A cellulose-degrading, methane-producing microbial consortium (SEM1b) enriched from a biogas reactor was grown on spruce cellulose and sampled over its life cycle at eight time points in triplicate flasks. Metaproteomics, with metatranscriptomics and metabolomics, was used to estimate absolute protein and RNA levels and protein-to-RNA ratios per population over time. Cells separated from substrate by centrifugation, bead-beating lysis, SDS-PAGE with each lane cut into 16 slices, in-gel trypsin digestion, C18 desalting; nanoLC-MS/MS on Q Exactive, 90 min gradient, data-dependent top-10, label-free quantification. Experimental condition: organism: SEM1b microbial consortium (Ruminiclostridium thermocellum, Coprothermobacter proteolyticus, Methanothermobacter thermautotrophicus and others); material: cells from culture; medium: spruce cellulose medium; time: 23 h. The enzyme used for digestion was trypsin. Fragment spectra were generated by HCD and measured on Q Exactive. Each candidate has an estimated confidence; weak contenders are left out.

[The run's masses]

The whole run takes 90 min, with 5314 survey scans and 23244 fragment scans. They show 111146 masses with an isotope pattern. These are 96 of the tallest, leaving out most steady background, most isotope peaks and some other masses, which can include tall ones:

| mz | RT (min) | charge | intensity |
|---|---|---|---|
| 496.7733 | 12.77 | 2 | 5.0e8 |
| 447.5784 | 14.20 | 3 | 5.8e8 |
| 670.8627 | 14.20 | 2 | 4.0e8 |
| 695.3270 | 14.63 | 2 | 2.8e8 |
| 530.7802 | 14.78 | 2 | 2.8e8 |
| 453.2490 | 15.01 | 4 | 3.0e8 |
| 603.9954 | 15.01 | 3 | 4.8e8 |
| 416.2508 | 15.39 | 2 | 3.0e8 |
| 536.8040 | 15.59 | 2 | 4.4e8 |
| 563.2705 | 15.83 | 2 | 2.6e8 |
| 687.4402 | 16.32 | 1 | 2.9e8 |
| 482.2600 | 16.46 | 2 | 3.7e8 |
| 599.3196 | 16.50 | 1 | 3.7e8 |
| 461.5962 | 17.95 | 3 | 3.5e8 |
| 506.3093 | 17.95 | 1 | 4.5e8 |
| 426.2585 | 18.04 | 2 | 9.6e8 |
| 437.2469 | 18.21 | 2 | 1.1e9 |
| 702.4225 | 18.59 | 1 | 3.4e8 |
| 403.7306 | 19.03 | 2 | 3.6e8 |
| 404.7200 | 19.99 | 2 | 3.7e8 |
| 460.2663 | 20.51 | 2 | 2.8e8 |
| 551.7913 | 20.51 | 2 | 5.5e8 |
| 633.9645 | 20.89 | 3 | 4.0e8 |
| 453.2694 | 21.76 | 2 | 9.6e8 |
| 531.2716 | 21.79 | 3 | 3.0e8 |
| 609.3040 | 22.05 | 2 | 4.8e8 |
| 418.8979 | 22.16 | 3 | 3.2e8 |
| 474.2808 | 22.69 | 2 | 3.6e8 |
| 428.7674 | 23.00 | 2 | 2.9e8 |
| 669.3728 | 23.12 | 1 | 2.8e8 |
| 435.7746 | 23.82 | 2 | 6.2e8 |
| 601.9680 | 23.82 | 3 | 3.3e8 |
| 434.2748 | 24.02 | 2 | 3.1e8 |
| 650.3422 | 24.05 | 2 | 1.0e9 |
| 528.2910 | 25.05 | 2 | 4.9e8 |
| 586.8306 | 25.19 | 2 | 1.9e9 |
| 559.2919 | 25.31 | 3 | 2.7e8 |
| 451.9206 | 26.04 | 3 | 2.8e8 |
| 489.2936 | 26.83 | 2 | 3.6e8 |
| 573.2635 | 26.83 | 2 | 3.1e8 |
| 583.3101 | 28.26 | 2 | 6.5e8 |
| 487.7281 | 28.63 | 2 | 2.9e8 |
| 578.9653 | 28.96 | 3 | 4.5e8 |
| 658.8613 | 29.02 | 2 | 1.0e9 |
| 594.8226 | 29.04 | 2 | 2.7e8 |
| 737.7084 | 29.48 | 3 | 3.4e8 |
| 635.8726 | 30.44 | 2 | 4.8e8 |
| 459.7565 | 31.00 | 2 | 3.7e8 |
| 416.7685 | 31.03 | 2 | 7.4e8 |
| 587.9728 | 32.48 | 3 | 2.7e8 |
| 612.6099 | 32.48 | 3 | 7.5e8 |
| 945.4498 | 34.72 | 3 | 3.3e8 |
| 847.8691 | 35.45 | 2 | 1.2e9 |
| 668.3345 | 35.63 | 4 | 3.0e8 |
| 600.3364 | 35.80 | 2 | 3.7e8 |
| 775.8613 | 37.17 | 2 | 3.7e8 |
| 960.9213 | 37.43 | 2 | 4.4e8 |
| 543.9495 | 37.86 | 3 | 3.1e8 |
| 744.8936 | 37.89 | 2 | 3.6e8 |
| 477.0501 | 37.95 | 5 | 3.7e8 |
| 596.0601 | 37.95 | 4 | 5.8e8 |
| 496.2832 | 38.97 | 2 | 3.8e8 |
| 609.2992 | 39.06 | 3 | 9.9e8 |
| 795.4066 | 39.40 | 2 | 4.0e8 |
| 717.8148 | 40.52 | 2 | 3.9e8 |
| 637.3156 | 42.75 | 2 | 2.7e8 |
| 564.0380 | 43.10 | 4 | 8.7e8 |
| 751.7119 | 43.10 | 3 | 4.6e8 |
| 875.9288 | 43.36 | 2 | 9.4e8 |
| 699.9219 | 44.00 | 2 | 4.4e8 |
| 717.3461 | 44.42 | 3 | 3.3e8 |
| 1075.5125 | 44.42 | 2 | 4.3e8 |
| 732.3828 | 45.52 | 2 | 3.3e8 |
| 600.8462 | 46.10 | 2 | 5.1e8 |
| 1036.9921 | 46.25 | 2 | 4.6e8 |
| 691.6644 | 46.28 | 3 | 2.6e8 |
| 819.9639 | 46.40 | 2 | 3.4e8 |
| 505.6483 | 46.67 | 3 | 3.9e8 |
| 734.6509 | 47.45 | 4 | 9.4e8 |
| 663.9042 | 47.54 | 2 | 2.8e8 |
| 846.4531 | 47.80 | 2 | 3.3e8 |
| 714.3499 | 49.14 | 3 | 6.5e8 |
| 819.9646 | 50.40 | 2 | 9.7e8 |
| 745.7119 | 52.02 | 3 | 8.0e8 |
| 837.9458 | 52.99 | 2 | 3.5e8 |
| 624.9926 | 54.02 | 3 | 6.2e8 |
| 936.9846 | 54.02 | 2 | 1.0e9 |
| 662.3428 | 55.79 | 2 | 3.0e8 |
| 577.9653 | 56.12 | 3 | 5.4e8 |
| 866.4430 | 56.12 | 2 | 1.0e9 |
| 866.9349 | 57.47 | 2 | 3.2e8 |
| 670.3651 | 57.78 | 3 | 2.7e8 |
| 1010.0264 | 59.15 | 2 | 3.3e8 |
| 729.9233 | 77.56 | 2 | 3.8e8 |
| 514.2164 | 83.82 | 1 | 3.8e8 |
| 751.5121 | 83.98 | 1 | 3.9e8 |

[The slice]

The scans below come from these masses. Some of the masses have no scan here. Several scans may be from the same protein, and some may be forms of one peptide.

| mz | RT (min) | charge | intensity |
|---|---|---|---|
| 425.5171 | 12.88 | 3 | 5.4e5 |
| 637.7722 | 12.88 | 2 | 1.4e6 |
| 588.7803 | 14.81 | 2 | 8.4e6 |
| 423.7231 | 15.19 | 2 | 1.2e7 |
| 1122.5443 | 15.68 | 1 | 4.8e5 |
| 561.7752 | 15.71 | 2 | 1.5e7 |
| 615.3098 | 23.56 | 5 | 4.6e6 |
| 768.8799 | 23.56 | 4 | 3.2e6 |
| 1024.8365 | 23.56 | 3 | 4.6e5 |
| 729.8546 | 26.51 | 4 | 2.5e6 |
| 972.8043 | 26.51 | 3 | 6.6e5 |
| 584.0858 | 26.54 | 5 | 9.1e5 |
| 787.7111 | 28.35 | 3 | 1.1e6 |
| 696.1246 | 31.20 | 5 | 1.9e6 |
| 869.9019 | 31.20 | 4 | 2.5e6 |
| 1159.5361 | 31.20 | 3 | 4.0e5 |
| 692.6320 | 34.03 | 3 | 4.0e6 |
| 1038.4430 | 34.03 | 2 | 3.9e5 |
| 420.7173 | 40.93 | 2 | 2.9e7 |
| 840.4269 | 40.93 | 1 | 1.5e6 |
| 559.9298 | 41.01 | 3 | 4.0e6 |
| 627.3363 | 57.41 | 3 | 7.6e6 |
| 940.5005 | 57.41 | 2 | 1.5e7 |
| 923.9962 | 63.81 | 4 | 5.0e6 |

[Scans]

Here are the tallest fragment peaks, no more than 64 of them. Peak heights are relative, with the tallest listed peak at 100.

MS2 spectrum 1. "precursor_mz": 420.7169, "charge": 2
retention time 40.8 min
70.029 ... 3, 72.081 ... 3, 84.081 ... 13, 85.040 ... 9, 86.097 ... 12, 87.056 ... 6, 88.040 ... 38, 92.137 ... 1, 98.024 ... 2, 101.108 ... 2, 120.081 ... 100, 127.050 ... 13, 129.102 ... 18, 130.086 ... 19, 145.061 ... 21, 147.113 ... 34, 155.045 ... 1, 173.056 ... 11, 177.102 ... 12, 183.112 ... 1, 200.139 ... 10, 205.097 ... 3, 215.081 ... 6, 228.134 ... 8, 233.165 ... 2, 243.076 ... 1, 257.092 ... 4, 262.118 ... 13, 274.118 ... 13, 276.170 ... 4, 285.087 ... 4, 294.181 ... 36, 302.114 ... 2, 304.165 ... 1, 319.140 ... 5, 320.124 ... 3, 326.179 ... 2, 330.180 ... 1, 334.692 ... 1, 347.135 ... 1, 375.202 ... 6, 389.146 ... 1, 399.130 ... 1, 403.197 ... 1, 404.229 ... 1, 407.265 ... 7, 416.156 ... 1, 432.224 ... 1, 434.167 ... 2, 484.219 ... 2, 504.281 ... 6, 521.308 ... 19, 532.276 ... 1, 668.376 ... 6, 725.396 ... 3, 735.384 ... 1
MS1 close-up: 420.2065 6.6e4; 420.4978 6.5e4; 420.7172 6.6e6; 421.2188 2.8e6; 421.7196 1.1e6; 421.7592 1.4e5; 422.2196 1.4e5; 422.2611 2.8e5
Interpreted peaks: 84.081 immonium K-NH3 | 86.097 immonium L/I | 87.056 immonium N | 88.040 a(1) | 101.108 immonium K | 120.081 immonium F | 129.102 y(1)-H2O | 130.086 y(1)-NH3 | 145.061 a(2) | 147.113 y(1) | 155.045 b(2)-H2O | 173.056 b(2) | 177.102 internal-GF-CO | 200.139 internal-NI-CO | 205.097 internal-GF | 228.134 internal-NI | 262.118 internal-FN | 276.170 y(2)-H2O | 294.181 y(2) | 302.114 b(3)-H2O | 319.140 internal-GFN | 320.124 b(3) | 326.179 y(5)-NH3^2+ | 334.692 y(5)^2+ | 375.202 internal-FNI | 407.265 y(3) | 416.156 b(4)-H2O | 432.224 internal-GFNI | 434.167 b(4) | 504.281 y(4)-NH3 | 521.308 y(4) | 668.376 y(5) | 725.396 y(6)
Leading candidate: DGFNIFK
Reliability: very high, 99%
Protein: Glutamine synthetase (Cthe_0202, A3DBW4, Acetivibrio thermocellus)

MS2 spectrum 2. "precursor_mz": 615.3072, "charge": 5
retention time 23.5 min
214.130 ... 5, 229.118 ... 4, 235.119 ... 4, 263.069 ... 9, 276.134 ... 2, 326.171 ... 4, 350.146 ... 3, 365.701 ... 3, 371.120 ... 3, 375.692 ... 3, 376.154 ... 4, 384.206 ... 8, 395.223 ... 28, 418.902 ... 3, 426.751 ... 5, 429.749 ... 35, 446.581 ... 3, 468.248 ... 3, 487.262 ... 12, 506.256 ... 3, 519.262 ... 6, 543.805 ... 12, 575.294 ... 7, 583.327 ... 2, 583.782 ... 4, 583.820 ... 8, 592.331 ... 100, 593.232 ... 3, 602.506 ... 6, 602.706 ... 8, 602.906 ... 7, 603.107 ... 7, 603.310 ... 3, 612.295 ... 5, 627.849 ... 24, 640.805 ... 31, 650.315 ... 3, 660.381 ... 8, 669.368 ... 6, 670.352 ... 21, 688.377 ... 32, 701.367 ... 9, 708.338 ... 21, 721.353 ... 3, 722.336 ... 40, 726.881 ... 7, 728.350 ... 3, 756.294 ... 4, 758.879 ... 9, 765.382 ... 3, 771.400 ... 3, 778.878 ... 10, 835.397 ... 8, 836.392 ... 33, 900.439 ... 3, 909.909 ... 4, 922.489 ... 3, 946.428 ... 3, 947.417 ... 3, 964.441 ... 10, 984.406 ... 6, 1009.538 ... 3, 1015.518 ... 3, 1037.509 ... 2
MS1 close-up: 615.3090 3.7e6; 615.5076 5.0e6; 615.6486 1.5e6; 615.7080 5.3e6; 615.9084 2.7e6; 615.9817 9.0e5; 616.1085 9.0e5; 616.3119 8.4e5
Interpreted peaks: 214.130 b(2) | 229.118 internal-LD | 235.119 internal-PH | 263.069 internal-DM[+15.9949] | 326.171 internal-PLD | 350.146 internal-PHD | 365.701 y(6)^2+ | 376.154 internal-LDM[+15.9949] | 395.223 y(10)^3+ | 418.902 y(11)^3+ | 429.749 y(7)^2+ | 487.262 y(8)^2+ | 506.256 y(13)^3+ | 519.262 b(9)^2+ | 543.805 y(9)^2+ | 575.294 b(5) | 583.327 y(10)-H2O^2+ | 583.782 b(10)^2+ | 583.820 y(10)-NH3^2+ | 592.331 y(10)^2+ | 593.232 internal-PHDEGG | 602.506 precursor-CH4SO^5+ | 602.706 precursor-CH4SO^5+ iso1 | 602.906 precursor-CH4SO^5+ iso2 | 603.107 precursor-CH4SO^5+ iso3 | 612.295 b(11)^2+ | 627.849 y(11)^2+ | 640.805 b(12)^2+ | 660.381 a(6) | 669.368 y(12)-CH4SO^2+ | 688.377 b(6) | 701.367 y(12)^2+ | 722.336 b(13)^2+ | 726.881 y(13)-CH4SO^2+ | 758.879 y(13)^2+ | 778.878 b(14)^2+ | 836.392 b(15)^2+ | 909.909 b(16)^2+ | 922.489 b(8) | 1037.509 b(9)
Leading candidate: GRPTYIPHDEGGYLDM[+15.9949]APLDKGENVRR
Reliability: very high, 99%
Protein: Glutamine synthetase (Cthe_0202, A3DBW4, Acetivibrio thermocellus)

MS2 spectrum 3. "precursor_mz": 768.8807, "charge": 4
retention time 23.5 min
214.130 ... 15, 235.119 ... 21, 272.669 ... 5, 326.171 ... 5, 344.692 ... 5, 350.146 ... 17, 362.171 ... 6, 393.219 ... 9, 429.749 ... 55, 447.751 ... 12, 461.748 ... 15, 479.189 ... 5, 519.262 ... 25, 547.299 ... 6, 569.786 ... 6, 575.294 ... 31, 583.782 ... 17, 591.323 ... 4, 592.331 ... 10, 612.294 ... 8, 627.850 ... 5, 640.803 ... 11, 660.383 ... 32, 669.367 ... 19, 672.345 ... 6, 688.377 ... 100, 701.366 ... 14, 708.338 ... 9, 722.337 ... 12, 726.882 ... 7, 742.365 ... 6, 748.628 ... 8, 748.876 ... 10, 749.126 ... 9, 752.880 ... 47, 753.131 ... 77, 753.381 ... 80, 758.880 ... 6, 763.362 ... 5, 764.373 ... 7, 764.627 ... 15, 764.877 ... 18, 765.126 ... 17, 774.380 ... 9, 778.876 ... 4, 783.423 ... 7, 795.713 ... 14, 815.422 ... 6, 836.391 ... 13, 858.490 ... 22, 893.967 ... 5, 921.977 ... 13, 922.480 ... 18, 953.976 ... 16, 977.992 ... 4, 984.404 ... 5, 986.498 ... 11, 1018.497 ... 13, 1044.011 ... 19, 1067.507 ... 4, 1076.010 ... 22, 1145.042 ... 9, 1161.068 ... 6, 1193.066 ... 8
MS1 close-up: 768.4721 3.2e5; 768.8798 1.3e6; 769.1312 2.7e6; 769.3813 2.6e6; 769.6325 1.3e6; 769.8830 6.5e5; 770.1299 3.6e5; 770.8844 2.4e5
The same neutral mass as scan 2, at another charge and at about the same time. Shared peaks include scan 2's b(13)^2+, b(14)^2+, b(15)^2+, y(7)^2+, y(10)^2+, y(11)^2+, y(12)^2+ and y(13)^2+.
Interpreted peaks: 214.130 b(2) | 235.119 internal-PH | 272.669 y(4)^2+ | 326.171 internal-PLD | 344.692 b(6)^2+ | 350.146 internal-PHD | 362.171 internal-PTY | 393.219 b(7)^2+ | 429.749 y(7)^2+ | 461.748 b(8)^2+ | 479.189 internal-PHDE | 519.262 b(9)^2+ | 547.299 a(5) | 575.294 b(5) | 583.782 b(10)^2+ | 592.331 y(10)^2+ | 612.294 b(11)^2+ | 627.850 y(11)^2+ | 640.803 b(12)^2+ | 660.383 a(6) | 669.367 y(12)-CH4SO^2+ | 688.377 b(6) | 701.366 y(12)^2+ | 722.337 b(13)^2+ | 726.882 y(13)-CH4SO^2+ | 752.880 precursor-CH4SO^4+ | 753.131 precursor-CH4SO^4+ iso1 | 753.381 precursor-CH4SO^4+ iso2 | 758.880 y(13)^2+ | 763.362 y(20)^3+ | 764.373 precursor-H2O^4+ | 764.627 precursor-NH3^4+ | 764.877 precursor-NH3^4+ iso1 | 765.126 precursor-NH3^4+ iso2 | 778.876 b(14)^2+ | 783.423 y(14)-CH4SO^2+ | 795.713 y(21)^3+ | 815.422 y(14)^2+ | 836.391 b(15)^2+ | 858.490 y(7) | 921.977 y(17)-CH4SO^2+ | 922.480 b(8) | 953.976 y(17)^2+ | 986.498 y(18)-CH4SO^2+ | 1018.497 y(18)^2+ | 1044.011 y(19)-CH4SO^2+ | 1067.507 y(19)-NH3^2+ | 1076.010 y(19)^2+ | 1161.068 y(21)-CH4SO^2+ | 1193.066 y(21)^2+
Leading candidate: GRPTYIPHDEGGYLDM[+15.9949]APLDKGENVRR
Reliability: very high, 99%
Protein: Glutamine synthetase (Cthe_0202, A3DBW4, Acetivibrio thermocellus)

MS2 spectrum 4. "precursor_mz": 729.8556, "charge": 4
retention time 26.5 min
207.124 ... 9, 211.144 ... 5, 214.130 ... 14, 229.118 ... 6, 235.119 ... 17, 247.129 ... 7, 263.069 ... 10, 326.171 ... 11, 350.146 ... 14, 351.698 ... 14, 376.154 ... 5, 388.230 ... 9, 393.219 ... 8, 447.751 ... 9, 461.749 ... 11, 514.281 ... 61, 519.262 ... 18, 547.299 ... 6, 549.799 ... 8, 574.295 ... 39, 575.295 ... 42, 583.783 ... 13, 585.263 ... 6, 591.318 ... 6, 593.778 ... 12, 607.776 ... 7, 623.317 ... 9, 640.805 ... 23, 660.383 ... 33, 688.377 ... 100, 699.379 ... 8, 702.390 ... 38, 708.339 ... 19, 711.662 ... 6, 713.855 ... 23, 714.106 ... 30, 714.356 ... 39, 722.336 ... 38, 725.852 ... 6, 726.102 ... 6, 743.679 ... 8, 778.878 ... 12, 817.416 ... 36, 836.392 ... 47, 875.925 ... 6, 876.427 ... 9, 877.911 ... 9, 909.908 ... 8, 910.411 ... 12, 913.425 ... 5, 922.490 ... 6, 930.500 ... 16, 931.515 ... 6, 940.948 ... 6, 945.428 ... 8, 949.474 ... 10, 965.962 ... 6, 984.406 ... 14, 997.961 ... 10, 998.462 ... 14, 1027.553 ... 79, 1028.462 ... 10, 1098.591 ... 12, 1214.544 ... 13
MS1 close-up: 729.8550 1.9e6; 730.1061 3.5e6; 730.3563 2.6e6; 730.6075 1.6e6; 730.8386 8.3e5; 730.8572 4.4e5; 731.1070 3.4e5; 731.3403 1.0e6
Relative to scan 3, the neutral mass is about 156.10 Da lighter. The peaks in common include that scan's b(8), b(8)^2+, b(9)^2+, b(10)^2+, b(12)^2+, b(13)^2+, b(14)^2+ and b(15)^2+. Moved by the same mass, divided by the ion's charge: that scan's y(7) to 702.390 (y(6) here), y(7)^2+ to 351.698 (y(6)^2+ here), y(10)^2+ to 514.281 (y(9)^2+ here), y(11)^2+ to 549.799 (y(10)^2+ here), y(12)^2+ to 623.317 (y(11)^2+ here).
Interpreted peaks: 207.124 internal-PH-CO | 211.144 internal-IP | 214.130 b(2) | 229.118 internal-LD | 235.119 internal-PH | 263.069 internal-DM[+15.9949] | 326.171 internal-PLD | 350.146 internal-PHD | 351.698 y(6)^2+ | 376.154 internal-LDM[+15.9949] | 388.230 y(3) | 393.219 b(7)^2+ | 461.749 b(8)^2+ | 514.281 y(9)^2+ | 519.262 b(9)^2+ | 547.299 a(5) | 549.799 y(10)^2+ | 574.295 y(5) | 575.295 b(5) | 583.783 b(10)^2+ | 591.318 y(11)-CH4SO^2+ | 623.317 y(11)^2+ | 640.805 b(12)^2+ | 660.383 a(6) | 688.377 b(6) | 702.390 y(6) | 713.855 precursor-CH4SO^4+ | 714.106 precursor-CH4SO^4+ iso1 | 714.356 precursor-CH4SO^4+ iso2 | 722.336 b(13)^2+ | 743.679 y(20)^3+ | 778.878 b(14)^2+ | 817.416 y(7) | 836.392 b(15)^2+ | 875.925 y(16)^2+ | 876.427 y(16)^2+ iso1 | 909.908 b(16)^2+ | 910.411 b(16)^2+ iso1 | 922.490 b(8) | 930.500 y(8) | 945.428 b(17)^2+ | 965.962 y(18)-CH4SO^2+ | 997.961 y(18)^2+ | 998.462 y(18)^2+ iso1 | 1027.553 y(9) | 1098.591 y(10)
Leading candidate: GRPTYIPHDEGGYLDM[+15.9949]APLDKGENVR
Reliability: very high, 99%
Protein: Glutamine synthetase (Cthe_0202, A3DBW4, Acetivibrio thermocellus)

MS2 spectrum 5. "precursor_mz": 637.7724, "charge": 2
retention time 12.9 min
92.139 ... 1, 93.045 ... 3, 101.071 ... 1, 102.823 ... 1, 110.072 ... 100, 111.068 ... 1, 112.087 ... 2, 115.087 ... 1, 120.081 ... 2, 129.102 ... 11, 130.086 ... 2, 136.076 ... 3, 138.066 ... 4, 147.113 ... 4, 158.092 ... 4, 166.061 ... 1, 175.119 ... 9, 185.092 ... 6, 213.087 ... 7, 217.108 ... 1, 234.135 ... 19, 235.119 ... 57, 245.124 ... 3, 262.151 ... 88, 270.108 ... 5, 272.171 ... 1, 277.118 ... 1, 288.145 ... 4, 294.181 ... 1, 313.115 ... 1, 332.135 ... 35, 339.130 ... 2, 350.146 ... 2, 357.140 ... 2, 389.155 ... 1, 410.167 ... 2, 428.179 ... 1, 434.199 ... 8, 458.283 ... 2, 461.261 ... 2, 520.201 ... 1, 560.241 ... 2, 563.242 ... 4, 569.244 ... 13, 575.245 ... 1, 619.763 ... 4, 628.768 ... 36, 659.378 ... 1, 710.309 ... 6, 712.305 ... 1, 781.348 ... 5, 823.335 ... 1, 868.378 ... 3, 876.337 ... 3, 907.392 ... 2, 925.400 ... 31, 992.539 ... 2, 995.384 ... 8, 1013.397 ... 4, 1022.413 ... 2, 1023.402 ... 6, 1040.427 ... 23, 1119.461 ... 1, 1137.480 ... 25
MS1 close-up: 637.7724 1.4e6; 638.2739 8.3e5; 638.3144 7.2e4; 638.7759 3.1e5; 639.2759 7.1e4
Interpreted peaks: 110.072 immonium H | 112.087 immonium R-NH3 | 120.081 immonium F | 158.092 y(1)-NH3 | 175.119 y(1) | 185.092 internal-PD-CO | 213.087 internal-PD | 217.108 b(2)-H2O | 235.119 b(2) | 245.124 y(2)-NH3 | 262.151 y(2) | 270.108 internal-PDG | 277.118 internal-FE | 332.135 b(3)-H2O | 350.146 b(3) | 357.140 internal-PDGS | 389.155 b(4)-H2O | 428.179 internal-PDGSA | 434.199 y(4) | 560.241 y(11)-H2O^2+ | 563.242 y(5) | 569.244 y(11)^2+ | 575.245 internal-PDGSAF | 628.768 precursor-H2O^2+ | 710.309 y(6) | 712.305 b(7) | 781.348 y(7) | 823.335 b(8)-H2O | 868.378 y(8) | 907.392 y(9)-H2O | 925.400 y(9) | 995.384 b(10)-H2O | 1013.397 b(10) | 1022.413 y(10)-H2O | 1023.402 y(10)-NH3 | 1040.427 y(10) | 1119.461 y(11)-H2O | 1137.480 y(11)
Leading candidate: HPDGSAFEGDSR
Reliability: very high, 99%
Protein: Glutamine synthetase (Cthe_0202, A3DBW4, Acetivibrio thermocellus)

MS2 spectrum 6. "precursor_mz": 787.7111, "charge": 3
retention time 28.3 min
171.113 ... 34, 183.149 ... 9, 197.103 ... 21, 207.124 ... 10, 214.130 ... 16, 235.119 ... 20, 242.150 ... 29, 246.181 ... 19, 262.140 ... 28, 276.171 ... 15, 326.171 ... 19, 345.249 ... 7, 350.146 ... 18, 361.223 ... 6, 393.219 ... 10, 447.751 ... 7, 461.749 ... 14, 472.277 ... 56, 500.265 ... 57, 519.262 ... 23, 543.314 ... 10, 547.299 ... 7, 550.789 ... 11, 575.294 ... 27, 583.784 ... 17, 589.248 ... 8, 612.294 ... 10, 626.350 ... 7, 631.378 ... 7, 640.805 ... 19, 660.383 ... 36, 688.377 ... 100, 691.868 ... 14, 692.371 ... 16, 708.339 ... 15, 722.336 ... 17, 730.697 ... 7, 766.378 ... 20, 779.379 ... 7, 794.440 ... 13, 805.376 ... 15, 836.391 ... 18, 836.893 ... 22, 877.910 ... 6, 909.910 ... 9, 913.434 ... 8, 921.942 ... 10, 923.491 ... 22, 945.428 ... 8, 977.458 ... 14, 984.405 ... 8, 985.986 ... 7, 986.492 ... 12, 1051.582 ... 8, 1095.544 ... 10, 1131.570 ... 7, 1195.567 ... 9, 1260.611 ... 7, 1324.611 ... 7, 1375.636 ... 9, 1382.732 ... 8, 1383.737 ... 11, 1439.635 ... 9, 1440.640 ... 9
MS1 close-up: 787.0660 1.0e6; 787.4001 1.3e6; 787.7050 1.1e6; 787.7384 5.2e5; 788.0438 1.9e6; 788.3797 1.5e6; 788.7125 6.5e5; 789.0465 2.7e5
Relative to scan 4, this peptide measures about 555.28 Da lighter. The peaks in common include scan 4's b(8)^2+, b(9)^2+, b(10)^2+, b(12)^2+, b(13)^2+, b(15)^2+, b(16)^2+ and b(17)^2+. Moved by the same mass: scan 4's y(7) to 262.140 (y(2) here), y(9) to 472.277 (y(4) here), y(10) to 543.314 (y(5) here).
Interpreted peaks: 197.103 b(2)-NH3 | 207.124 internal-PH-CO | 214.130 b(2) | 235.119 internal-PH | 262.140 y(2) | 326.171 internal-PLD | 350.146 internal-PHD | 393.219 b(7)^2+ | 461.749 b(8)^2+ | 472.277 y(4) | 519.262 b(9)^2+ | 543.314 y(5) | 547.299 a(5) | 575.294 b(5) | 583.784 b(10)^2+ | 612.294 b(11)^2+ | 626.350 y(6)-CH4SO | 640.805 b(12)^2+ | 660.383 a(6) | 688.377 b(6) | 722.336 b(13)^2+ | 766.378 precursor-CH4SO^3+ | 805.376 y(7) | 836.391 b(15)^2+ | 836.893 b(15)^2+ iso1 | 909.910 b(16)^2+ | 945.428 b(17)^2+ | 1131.570 y(11)-CH4SO | 1195.567 y(11) | 1260.611 y(12)-CH4SO | 1324.611 y(12) | 1375.636 y(13)-CH4SO | 1439.635 y(13) | 1440.640 y(13) iso1
Leading candidate: GRPTYIPHDEGGYLDM[+15.9949]APLDK
Reliability: very high, 99%
Protein: Glutamine synthetase (Cthe_0202, A3DBW4, Acetivibrio thermocellus)
Further peaks fit a co-eluting peptide: AVAFKEDSEPSFKEYSAQVVK, 3+, precursor 787.07. Ions: 171.113 b(2) | 242.150 b(3) | 246.181 y(2) | 345.249 y(3) | 631.378 y(6) | 794.440 y(7) | 977.458 b(9) | 1051.582 y(9) | 1382.732 y(12)

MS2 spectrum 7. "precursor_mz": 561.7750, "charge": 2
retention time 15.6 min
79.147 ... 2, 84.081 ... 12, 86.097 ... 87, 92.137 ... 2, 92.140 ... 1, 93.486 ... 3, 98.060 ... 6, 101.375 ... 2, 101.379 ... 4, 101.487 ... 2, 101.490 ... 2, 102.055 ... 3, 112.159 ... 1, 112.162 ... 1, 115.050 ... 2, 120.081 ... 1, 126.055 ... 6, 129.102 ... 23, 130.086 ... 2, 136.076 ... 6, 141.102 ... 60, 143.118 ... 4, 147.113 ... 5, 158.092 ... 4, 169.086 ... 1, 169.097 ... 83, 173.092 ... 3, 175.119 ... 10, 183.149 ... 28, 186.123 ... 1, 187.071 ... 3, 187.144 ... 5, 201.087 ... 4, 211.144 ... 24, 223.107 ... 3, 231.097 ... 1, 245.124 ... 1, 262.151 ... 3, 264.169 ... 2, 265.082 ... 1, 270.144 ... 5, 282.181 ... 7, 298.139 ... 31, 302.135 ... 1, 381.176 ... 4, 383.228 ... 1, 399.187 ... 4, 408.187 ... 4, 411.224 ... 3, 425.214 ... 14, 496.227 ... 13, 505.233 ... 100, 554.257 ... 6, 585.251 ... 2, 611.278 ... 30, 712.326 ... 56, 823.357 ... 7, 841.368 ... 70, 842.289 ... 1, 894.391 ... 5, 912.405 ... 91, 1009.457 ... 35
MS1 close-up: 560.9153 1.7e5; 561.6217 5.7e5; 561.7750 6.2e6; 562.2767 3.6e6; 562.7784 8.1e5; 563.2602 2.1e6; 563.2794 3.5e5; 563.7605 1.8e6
Interpreted peaks: 86.097 immonium L/I | 102.055 immonium E | 136.076 immonium Y | 141.102 internal-PA-CO | 158.092 y(1)-NH3 | 169.097 internal-PA | 173.092 internal-AE-CO | 175.119 y(1) | 183.149 a(2) | 187.071 internal-GE | 201.087 internal-AE | 211.144 b(2) | 231.097 internal-ET | 245.124 y(2)-NH3 | 262.151 y(2) | 264.169 b(3)-H2O | 282.181 b(3) | 298.139 internal-PAE | 302.135 internal-AET | 383.228 a(4) | 399.187 internal-PAET | 408.187 y(3)-NH3 | 411.224 b(4) | 425.214 y(3) | 496.227 y(9)-H2O^2+ | 505.233 y(9)^2+ | 554.257 y(4) | 585.251 internal-PAETGE | 611.278 y(5) | 712.326 y(6) | 823.357 y(7)-H2O | 841.368 y(7) | 894.391 y(8)-H2O | 912.405 y(8) | 1009.457 y(9)
Leading candidate: IPAETGEYSR
Reliability: very high, 99%
Protein: Glutamine synthetase (Cthe_0202, A3DBW4, Acetivibrio thermocellus)

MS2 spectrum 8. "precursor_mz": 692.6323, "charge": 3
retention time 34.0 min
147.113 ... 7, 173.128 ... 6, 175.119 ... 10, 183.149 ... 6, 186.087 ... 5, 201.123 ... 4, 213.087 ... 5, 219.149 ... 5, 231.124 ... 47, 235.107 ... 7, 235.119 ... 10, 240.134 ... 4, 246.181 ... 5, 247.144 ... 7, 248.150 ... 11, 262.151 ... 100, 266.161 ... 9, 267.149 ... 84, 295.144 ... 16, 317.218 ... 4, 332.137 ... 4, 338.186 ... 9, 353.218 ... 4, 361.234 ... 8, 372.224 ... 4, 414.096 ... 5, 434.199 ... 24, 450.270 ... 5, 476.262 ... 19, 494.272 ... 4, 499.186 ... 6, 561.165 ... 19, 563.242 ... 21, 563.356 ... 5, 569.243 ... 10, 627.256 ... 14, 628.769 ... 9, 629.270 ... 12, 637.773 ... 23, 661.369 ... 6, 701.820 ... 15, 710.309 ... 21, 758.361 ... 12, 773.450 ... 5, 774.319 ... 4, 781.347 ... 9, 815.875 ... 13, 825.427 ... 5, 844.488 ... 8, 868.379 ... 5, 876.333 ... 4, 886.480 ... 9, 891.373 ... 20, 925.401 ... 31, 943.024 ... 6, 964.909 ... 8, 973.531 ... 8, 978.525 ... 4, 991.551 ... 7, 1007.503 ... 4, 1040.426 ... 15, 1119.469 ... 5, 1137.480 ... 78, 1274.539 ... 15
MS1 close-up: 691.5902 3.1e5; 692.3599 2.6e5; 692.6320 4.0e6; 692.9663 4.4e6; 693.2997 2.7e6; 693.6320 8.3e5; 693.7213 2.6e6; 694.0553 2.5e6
Compared with scan 5, this peptide measures about 801.34 Da heavier. Recurring here: scan 5's y(5), y(6), y(7), y(8), y(9), y(10), y(11) and y(11)^2+.
Interpreted peaks: 175.119 y(1) | 213.087 internal-PD | 235.119 internal-HP | 262.151 y(2) | 266.161 internal-KH | 267.149 a(2) | 295.144 b(2) | 414.096 internal-FC[+47.9847]D | 434.199 y(4) | 494.272 internal-DIKH | 561.165 b(4) | 563.242 y(5) | 569.243 y(11)^2+ | 628.769 y(12)-H2O^2+ | 629.270 y(12)-H2O^2+ iso1 | 637.773 y(12)^2+ | 701.820 y(13)^2+ | 710.309 y(6) | 758.361 y(14)^2+ | 781.347 y(7) | 815.875 y(15)^2+ | 868.379 y(8) | 891.373 y(16)^2+ | 925.401 y(9) | 964.909 y(17)^2+ | 1040.426 y(10) | 1119.469 y(11)-H2O | 1137.480 y(11) | 1274.539 y(12)
Leading candidate: FFC[+47.9847]DIKHPDGSAFEGDSR
Reliability: high, 90%
Protein: Glutamine synthetase (Cthe_0202, A3DBW4, Acetivibrio thermocellus)

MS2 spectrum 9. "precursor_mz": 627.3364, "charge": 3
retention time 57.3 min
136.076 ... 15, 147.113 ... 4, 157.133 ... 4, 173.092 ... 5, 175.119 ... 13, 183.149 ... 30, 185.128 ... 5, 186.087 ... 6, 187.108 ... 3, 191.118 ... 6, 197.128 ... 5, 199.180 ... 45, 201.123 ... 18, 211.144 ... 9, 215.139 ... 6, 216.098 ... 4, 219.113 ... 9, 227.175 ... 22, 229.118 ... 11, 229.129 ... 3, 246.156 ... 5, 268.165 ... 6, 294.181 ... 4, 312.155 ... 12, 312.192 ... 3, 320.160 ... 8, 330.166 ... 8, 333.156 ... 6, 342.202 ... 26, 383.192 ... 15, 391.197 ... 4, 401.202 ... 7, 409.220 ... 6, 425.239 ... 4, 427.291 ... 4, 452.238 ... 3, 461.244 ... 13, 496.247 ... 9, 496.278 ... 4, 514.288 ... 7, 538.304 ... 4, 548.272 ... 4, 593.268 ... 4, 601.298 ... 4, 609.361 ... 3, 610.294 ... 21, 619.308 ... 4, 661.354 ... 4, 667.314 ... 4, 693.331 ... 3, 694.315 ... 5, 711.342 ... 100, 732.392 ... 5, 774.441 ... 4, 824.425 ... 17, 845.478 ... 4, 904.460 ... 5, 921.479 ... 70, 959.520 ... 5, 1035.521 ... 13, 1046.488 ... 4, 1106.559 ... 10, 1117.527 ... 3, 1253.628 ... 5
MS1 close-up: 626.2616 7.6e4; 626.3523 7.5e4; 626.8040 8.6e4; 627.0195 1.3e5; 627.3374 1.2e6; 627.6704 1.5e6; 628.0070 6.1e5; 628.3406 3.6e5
Interpreted peaks: 136.076 immonium Y | 173.092 internal-TA | 175.119 y(1) | 183.149 internal-PI-CO | 186.087 internal-AN | 191.118 internal-AF-CO | 197.128 internal-IT-H2O | 199.180 a(2) | 201.123 internal-LD-CO | 211.144 internal-PI | 215.139 internal-IT | 216.098 internal-TN | 219.113 internal-AF | 227.175 b(2) | 229.118 internal-LD | 229.129 y(2)-NH3 | 246.156 y(2) | 294.181 internal-PIT-H2O | 312.155 internal-DIT-H2O | 312.192 internal-PIT | 320.160 internal-TAF | 330.166 internal-DIT | 333.156 internal-FAN | 342.202 b(3) | 391.197 internal-TAFA | 401.202 internal-DITA | 409.220 y(3) | 452.238 y(8)-H2O^2+ | 461.244 y(8)^2+ | 496.247 y(4) | 593.268 y(5)-NH3 | 609.361 b(6)-H2O | 610.294 y(5) | 693.331 y(6)-H2O | 694.315 y(6)-NH3 | 711.342 y(6) | 774.441 b(7) | 824.425 y(7) | 845.478 b(8) | 904.460 y(8)-NH3 | 921.479 y(8) | 959.520 b(9) | 1035.521 y(9) | 1106.559 y(10) | 1253.628 y(11)
Leading candidate: ILDITAFANPITNSYAR
Reliability: very high, 99%
Protein: Glutamine synthetase (Cthe_0202, A3DBW4, Acetivibrio thermocellus)

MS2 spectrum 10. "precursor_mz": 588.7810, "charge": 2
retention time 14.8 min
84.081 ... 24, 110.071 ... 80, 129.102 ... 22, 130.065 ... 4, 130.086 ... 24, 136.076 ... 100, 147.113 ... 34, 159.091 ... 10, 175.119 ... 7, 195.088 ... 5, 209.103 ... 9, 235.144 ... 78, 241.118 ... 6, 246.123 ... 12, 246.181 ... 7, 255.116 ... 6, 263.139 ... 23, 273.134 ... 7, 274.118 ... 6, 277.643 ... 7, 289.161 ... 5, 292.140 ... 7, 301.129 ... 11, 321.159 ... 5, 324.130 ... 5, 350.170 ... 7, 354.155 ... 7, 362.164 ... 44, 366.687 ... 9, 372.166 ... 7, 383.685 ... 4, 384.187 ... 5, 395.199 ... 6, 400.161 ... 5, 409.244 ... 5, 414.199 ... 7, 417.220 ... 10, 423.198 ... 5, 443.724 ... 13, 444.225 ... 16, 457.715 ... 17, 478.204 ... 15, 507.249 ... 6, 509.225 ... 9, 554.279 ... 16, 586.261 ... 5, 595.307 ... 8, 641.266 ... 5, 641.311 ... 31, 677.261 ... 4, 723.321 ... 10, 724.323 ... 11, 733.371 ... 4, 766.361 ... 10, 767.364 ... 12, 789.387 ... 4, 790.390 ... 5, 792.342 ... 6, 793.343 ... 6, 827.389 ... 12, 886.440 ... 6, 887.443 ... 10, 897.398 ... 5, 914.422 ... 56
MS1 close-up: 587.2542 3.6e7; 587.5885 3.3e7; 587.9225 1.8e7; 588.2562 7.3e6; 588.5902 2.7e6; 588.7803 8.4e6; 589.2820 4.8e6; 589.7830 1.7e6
Interpreted peaks: 110.071 immonium H | 136.076 immonium Y | 159.091 immonium W | 175.119 y(1) | 235.144 a(2) | 246.123 internal-SW-CO | 263.139 b(2) | 274.118 internal-SW | 277.643 y(4)^2+ | 289.161 y(2) | 321.159 y(5)^2+ | 350.170 b(3) | 414.199 y(6)^2+ | 417.220 y(3) | 457.715 y(7)^2+ | 507.249 y(8)^2+ | 554.279 y(4) | 641.311 y(5) | 827.389 y(6) | 897.398 y(7)-NH3 | 914.422 y(7)
Leading candidate: YVSWSHQNR
Reliability: very high, 99%
Protein: Glutamine synthetase (Cthe_0202, A3DBW4, Acetivibrio thermocellus)

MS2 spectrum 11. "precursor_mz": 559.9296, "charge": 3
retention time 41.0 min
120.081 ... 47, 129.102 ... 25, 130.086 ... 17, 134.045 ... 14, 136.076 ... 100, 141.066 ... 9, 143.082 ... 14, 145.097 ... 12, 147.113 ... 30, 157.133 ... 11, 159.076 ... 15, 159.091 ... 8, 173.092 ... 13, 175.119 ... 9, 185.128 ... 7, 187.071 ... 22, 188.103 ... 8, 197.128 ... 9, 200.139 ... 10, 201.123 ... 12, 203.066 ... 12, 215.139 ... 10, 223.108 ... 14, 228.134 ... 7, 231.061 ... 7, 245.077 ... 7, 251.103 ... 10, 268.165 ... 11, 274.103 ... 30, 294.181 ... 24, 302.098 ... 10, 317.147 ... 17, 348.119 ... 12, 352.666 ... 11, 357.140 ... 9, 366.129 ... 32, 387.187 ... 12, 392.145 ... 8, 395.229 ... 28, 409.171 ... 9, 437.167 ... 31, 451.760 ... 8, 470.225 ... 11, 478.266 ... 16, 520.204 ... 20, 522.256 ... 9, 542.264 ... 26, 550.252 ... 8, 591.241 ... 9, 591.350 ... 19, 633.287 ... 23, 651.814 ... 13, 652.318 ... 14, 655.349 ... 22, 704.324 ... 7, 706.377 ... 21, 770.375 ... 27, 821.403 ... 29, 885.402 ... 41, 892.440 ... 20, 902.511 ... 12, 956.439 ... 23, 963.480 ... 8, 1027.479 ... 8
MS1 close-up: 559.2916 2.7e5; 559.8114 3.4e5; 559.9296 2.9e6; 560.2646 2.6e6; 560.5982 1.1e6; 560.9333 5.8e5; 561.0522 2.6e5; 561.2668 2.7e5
Interpreted peaks: 120.081 immonium F | 129.102 y(1)-H2O | 130.086 y(1)-NH3 | 136.076 immonium Y | 143.082 internal-AA | 145.097 internal-TA-CO | 147.113 y(1) | 157.133 internal-AL-CO | 159.076 internal-DA-CO | 173.092 internal-TA | 185.128 internal-AL | 187.071 internal-DA | 197.128 internal-LT-H2O | 203.066 internal-SD | 215.139 internal-LT | 223.108 a(2) | 231.061 internal-DD | 251.103 b(2) | 274.103 internal-SDA | 294.181 y(2) | 302.098 internal-ADD | 348.119 b(3)-H2O | 366.129 b(3) | 387.187 internal-SDAL | 395.229 y(3) | 409.171 a(4) | 437.167 b(4) | 478.266 y(4)-CH4SO | 522.256 a(5) | 542.264 y(4) | 550.252 b(5) | 591.350 y(5)-CH4SO | 633.287 b(6)-H2O | 655.349 y(5) | 704.324 b(7)-H2O | 706.377 y(6)-CH4SO | 770.375 y(6) | 821.403 y(7)-CH4SO | 885.402 y(7) | 892.440 y(8)-CH4SO | 956.439 y(8) | 963.480 y(9)-CH4SO | 1027.479 y(9)
Leading candidate: YSDALTAADDLM[+15.9949]TFK
Reliability: very high, 99%
Protein: Glutamine synthetase (Cthe_0202, A3DBW4, Acetivibrio thermocellus)

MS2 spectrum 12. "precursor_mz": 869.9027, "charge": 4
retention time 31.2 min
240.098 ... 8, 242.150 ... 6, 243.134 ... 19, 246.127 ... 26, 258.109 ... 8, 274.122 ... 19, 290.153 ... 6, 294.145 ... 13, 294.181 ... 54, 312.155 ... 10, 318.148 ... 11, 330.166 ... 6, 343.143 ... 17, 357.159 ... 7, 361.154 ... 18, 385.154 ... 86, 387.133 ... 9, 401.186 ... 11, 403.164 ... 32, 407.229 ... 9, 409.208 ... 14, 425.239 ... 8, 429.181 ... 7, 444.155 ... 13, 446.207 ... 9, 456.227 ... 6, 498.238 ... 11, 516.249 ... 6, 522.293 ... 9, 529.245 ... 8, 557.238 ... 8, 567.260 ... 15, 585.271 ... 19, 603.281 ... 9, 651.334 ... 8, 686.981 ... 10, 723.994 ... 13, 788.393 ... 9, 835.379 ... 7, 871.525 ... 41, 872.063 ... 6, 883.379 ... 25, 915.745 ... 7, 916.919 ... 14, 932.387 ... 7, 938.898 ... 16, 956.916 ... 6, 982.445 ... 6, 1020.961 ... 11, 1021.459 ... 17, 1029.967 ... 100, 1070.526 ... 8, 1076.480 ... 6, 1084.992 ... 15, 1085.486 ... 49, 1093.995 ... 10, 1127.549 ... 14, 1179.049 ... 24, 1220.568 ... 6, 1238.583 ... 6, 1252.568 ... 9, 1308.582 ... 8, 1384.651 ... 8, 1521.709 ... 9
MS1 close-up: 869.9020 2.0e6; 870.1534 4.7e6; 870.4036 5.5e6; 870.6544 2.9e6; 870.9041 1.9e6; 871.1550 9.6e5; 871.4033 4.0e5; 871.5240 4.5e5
Interpreted peaks: 240.098 internal-EQ-H2O | 242.150 internal-IQ | 243.134 b(2) | 246.127 internal-IC[+57.0215]-CO | 258.109 internal-EQ | 274.122 internal-IC[+57.0215] | 294.181 y(2) | 312.155 internal-SLE-H2O | 318.148 internal-M[+15.9949]GI | 330.166 internal-SLE | 343.143 internal-C[+57.0215]LS-H2O | 361.154 internal-C[+57.0215]LS | 385.154 b(3)-H2O | 403.164 b(3) | 409.208 y(3) | 446.207 internal-QM[+15.9949]GI | 498.238 b(4)-H2O | 516.249 b(4) | 522.293 y(4) | 585.271 b(5)-H2O | 603.281 b(5) | 651.334 y(5) | 686.981 y(18)^3+ | 788.393 y(6) | 835.379 b(22)^3+ | 916.919 y(16)^2+ | 1020.961 y(18)-H2O^2+ | 1021.459 y(18)-NH3^2+ | 1029.967 y(18)^2+ | 1070.526 y(9) | 1084.992 y(19)-H2O^2+ | 1085.486 y(19)-NH3^2+ | 1093.995 y(19)^2+ | 1127.549 y(10) | 1179.049 y(21)^2+ | 1238.583 y(11)-NH3 | 1252.568 b(22)^2+ | 1384.651 y(12) | 1521.709 y(13)
Leading candidate: EIC[+57.0215]LSLEQM[+15.9949]GIQPESSHHEQGPGQHEIDFK
Reliability: very high, 99%
Protein: Glutamine synthetase (Cthe_0202, A3DBW4, Acetivibrio thermocellus)

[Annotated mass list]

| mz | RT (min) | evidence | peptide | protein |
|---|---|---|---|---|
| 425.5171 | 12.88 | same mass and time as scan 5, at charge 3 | HPDGSAFEGDSR | Glutamine synthetase (A3DBW4) |
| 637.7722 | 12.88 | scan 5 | HPDGSAFEGDSR | Glutamine synthetase (A3DBW4) |
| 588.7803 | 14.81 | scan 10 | YVSWSHQNR | Glutamine synthetase (A3DBW4) |
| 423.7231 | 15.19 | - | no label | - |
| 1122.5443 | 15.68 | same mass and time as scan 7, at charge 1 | IPAETGEYSR | Glutamine synthetase (A3DBW4) |
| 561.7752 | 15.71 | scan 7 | IPAETGEYSR | Glutamine synthetase (A3DBW4) |
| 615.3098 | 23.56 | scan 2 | GRPTYIPHDEGGYLDM[+15.9949]APLDKGENVRR | Glutamine synthetase (A3DBW4) |
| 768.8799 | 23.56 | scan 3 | GRPTYIPHDEGGYLDM[+15.9949]APLDKGENVRR | Glutamine synthetase (A3DBW4) |
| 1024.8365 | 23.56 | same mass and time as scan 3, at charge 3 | GRPTYIPHDEGGYLDM[+15.9949]APLDKGENVRR | Glutamine synthetase (A3DBW4) |
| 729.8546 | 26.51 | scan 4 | GRPTYIPHDEGGYLDM[+15.9949]APLDKGENVR | Glutamine synthetase (A3DBW4) |
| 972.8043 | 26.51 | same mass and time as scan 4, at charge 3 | GRPTYIPHDEGGYLDM[+15.9949]APLDKGENVR | Glutamine synthetase (A3DBW4) |
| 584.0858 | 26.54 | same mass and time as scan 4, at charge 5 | GRPTYIPHDEGGYLDM[+15.9949]APLDKGENVR | Glutamine synthetase (A3DBW4) |
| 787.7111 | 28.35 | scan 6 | GRPTYIPHDEGGYLDM[+15.9949]APLDK | Glutamine synthetase (A3DBW4) |
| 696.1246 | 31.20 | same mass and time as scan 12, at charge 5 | EIC[+57.0215]LSLEQM[+15.9949]GIQPESSHHEQGPGQHEIDFK | Glutamine synthetase (A3DBW4) |
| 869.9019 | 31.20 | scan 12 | EIC[+57.0215]LSLEQM[+15.9949]GIQPESSHHEQGPGQHEIDFK | Glutamine synthetase (A3DBW4) |
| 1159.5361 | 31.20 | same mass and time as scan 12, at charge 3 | EIC[+57.0215]LSLEQM[+15.9949]GIQPESSHHEQGPGQHEIDFK | Glutamine synthetase (A3DBW4) |
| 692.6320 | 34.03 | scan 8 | FFC[+47.9847]DIKHPDGSAFEGDSR | Glutamine synthetase (A3DBW4) |
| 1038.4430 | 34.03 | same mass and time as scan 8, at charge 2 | FFC[+47.9847]DIKHPDGSAFEGDSR | Glutamine synthetase (A3DBW4) |
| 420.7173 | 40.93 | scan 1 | DGFNIFK | Glutamine synthetase (A3DBW4) |
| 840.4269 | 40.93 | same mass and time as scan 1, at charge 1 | DGFNIFK | Glutamine synthetase (A3DBW4) |
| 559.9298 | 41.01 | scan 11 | YSDALTAADDLM[+15.9949]TFK | Glutamine synthetase (A3DBW4) |
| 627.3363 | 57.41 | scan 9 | ILDITAFANPITNSYAR | Glutamine synthetase (A3DBW4) |
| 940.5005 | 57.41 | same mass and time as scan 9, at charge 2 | ILDITAFANPITNSYAR | Glutamine synthetase (A3DBW4) |
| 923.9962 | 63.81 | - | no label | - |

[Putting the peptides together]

- Scans 1, 2, 3, 4, 5, 6, 7, 8, 9, 10, 11 and 12: 11 peptides of Glutamine synthetase (Cthe_0202, A3DBW4, Acetivibrio thermocellus). These scans cover residues 93-110, 144-215, 253-259, 279-295, 304-312 and 318-327 of its 440 residues.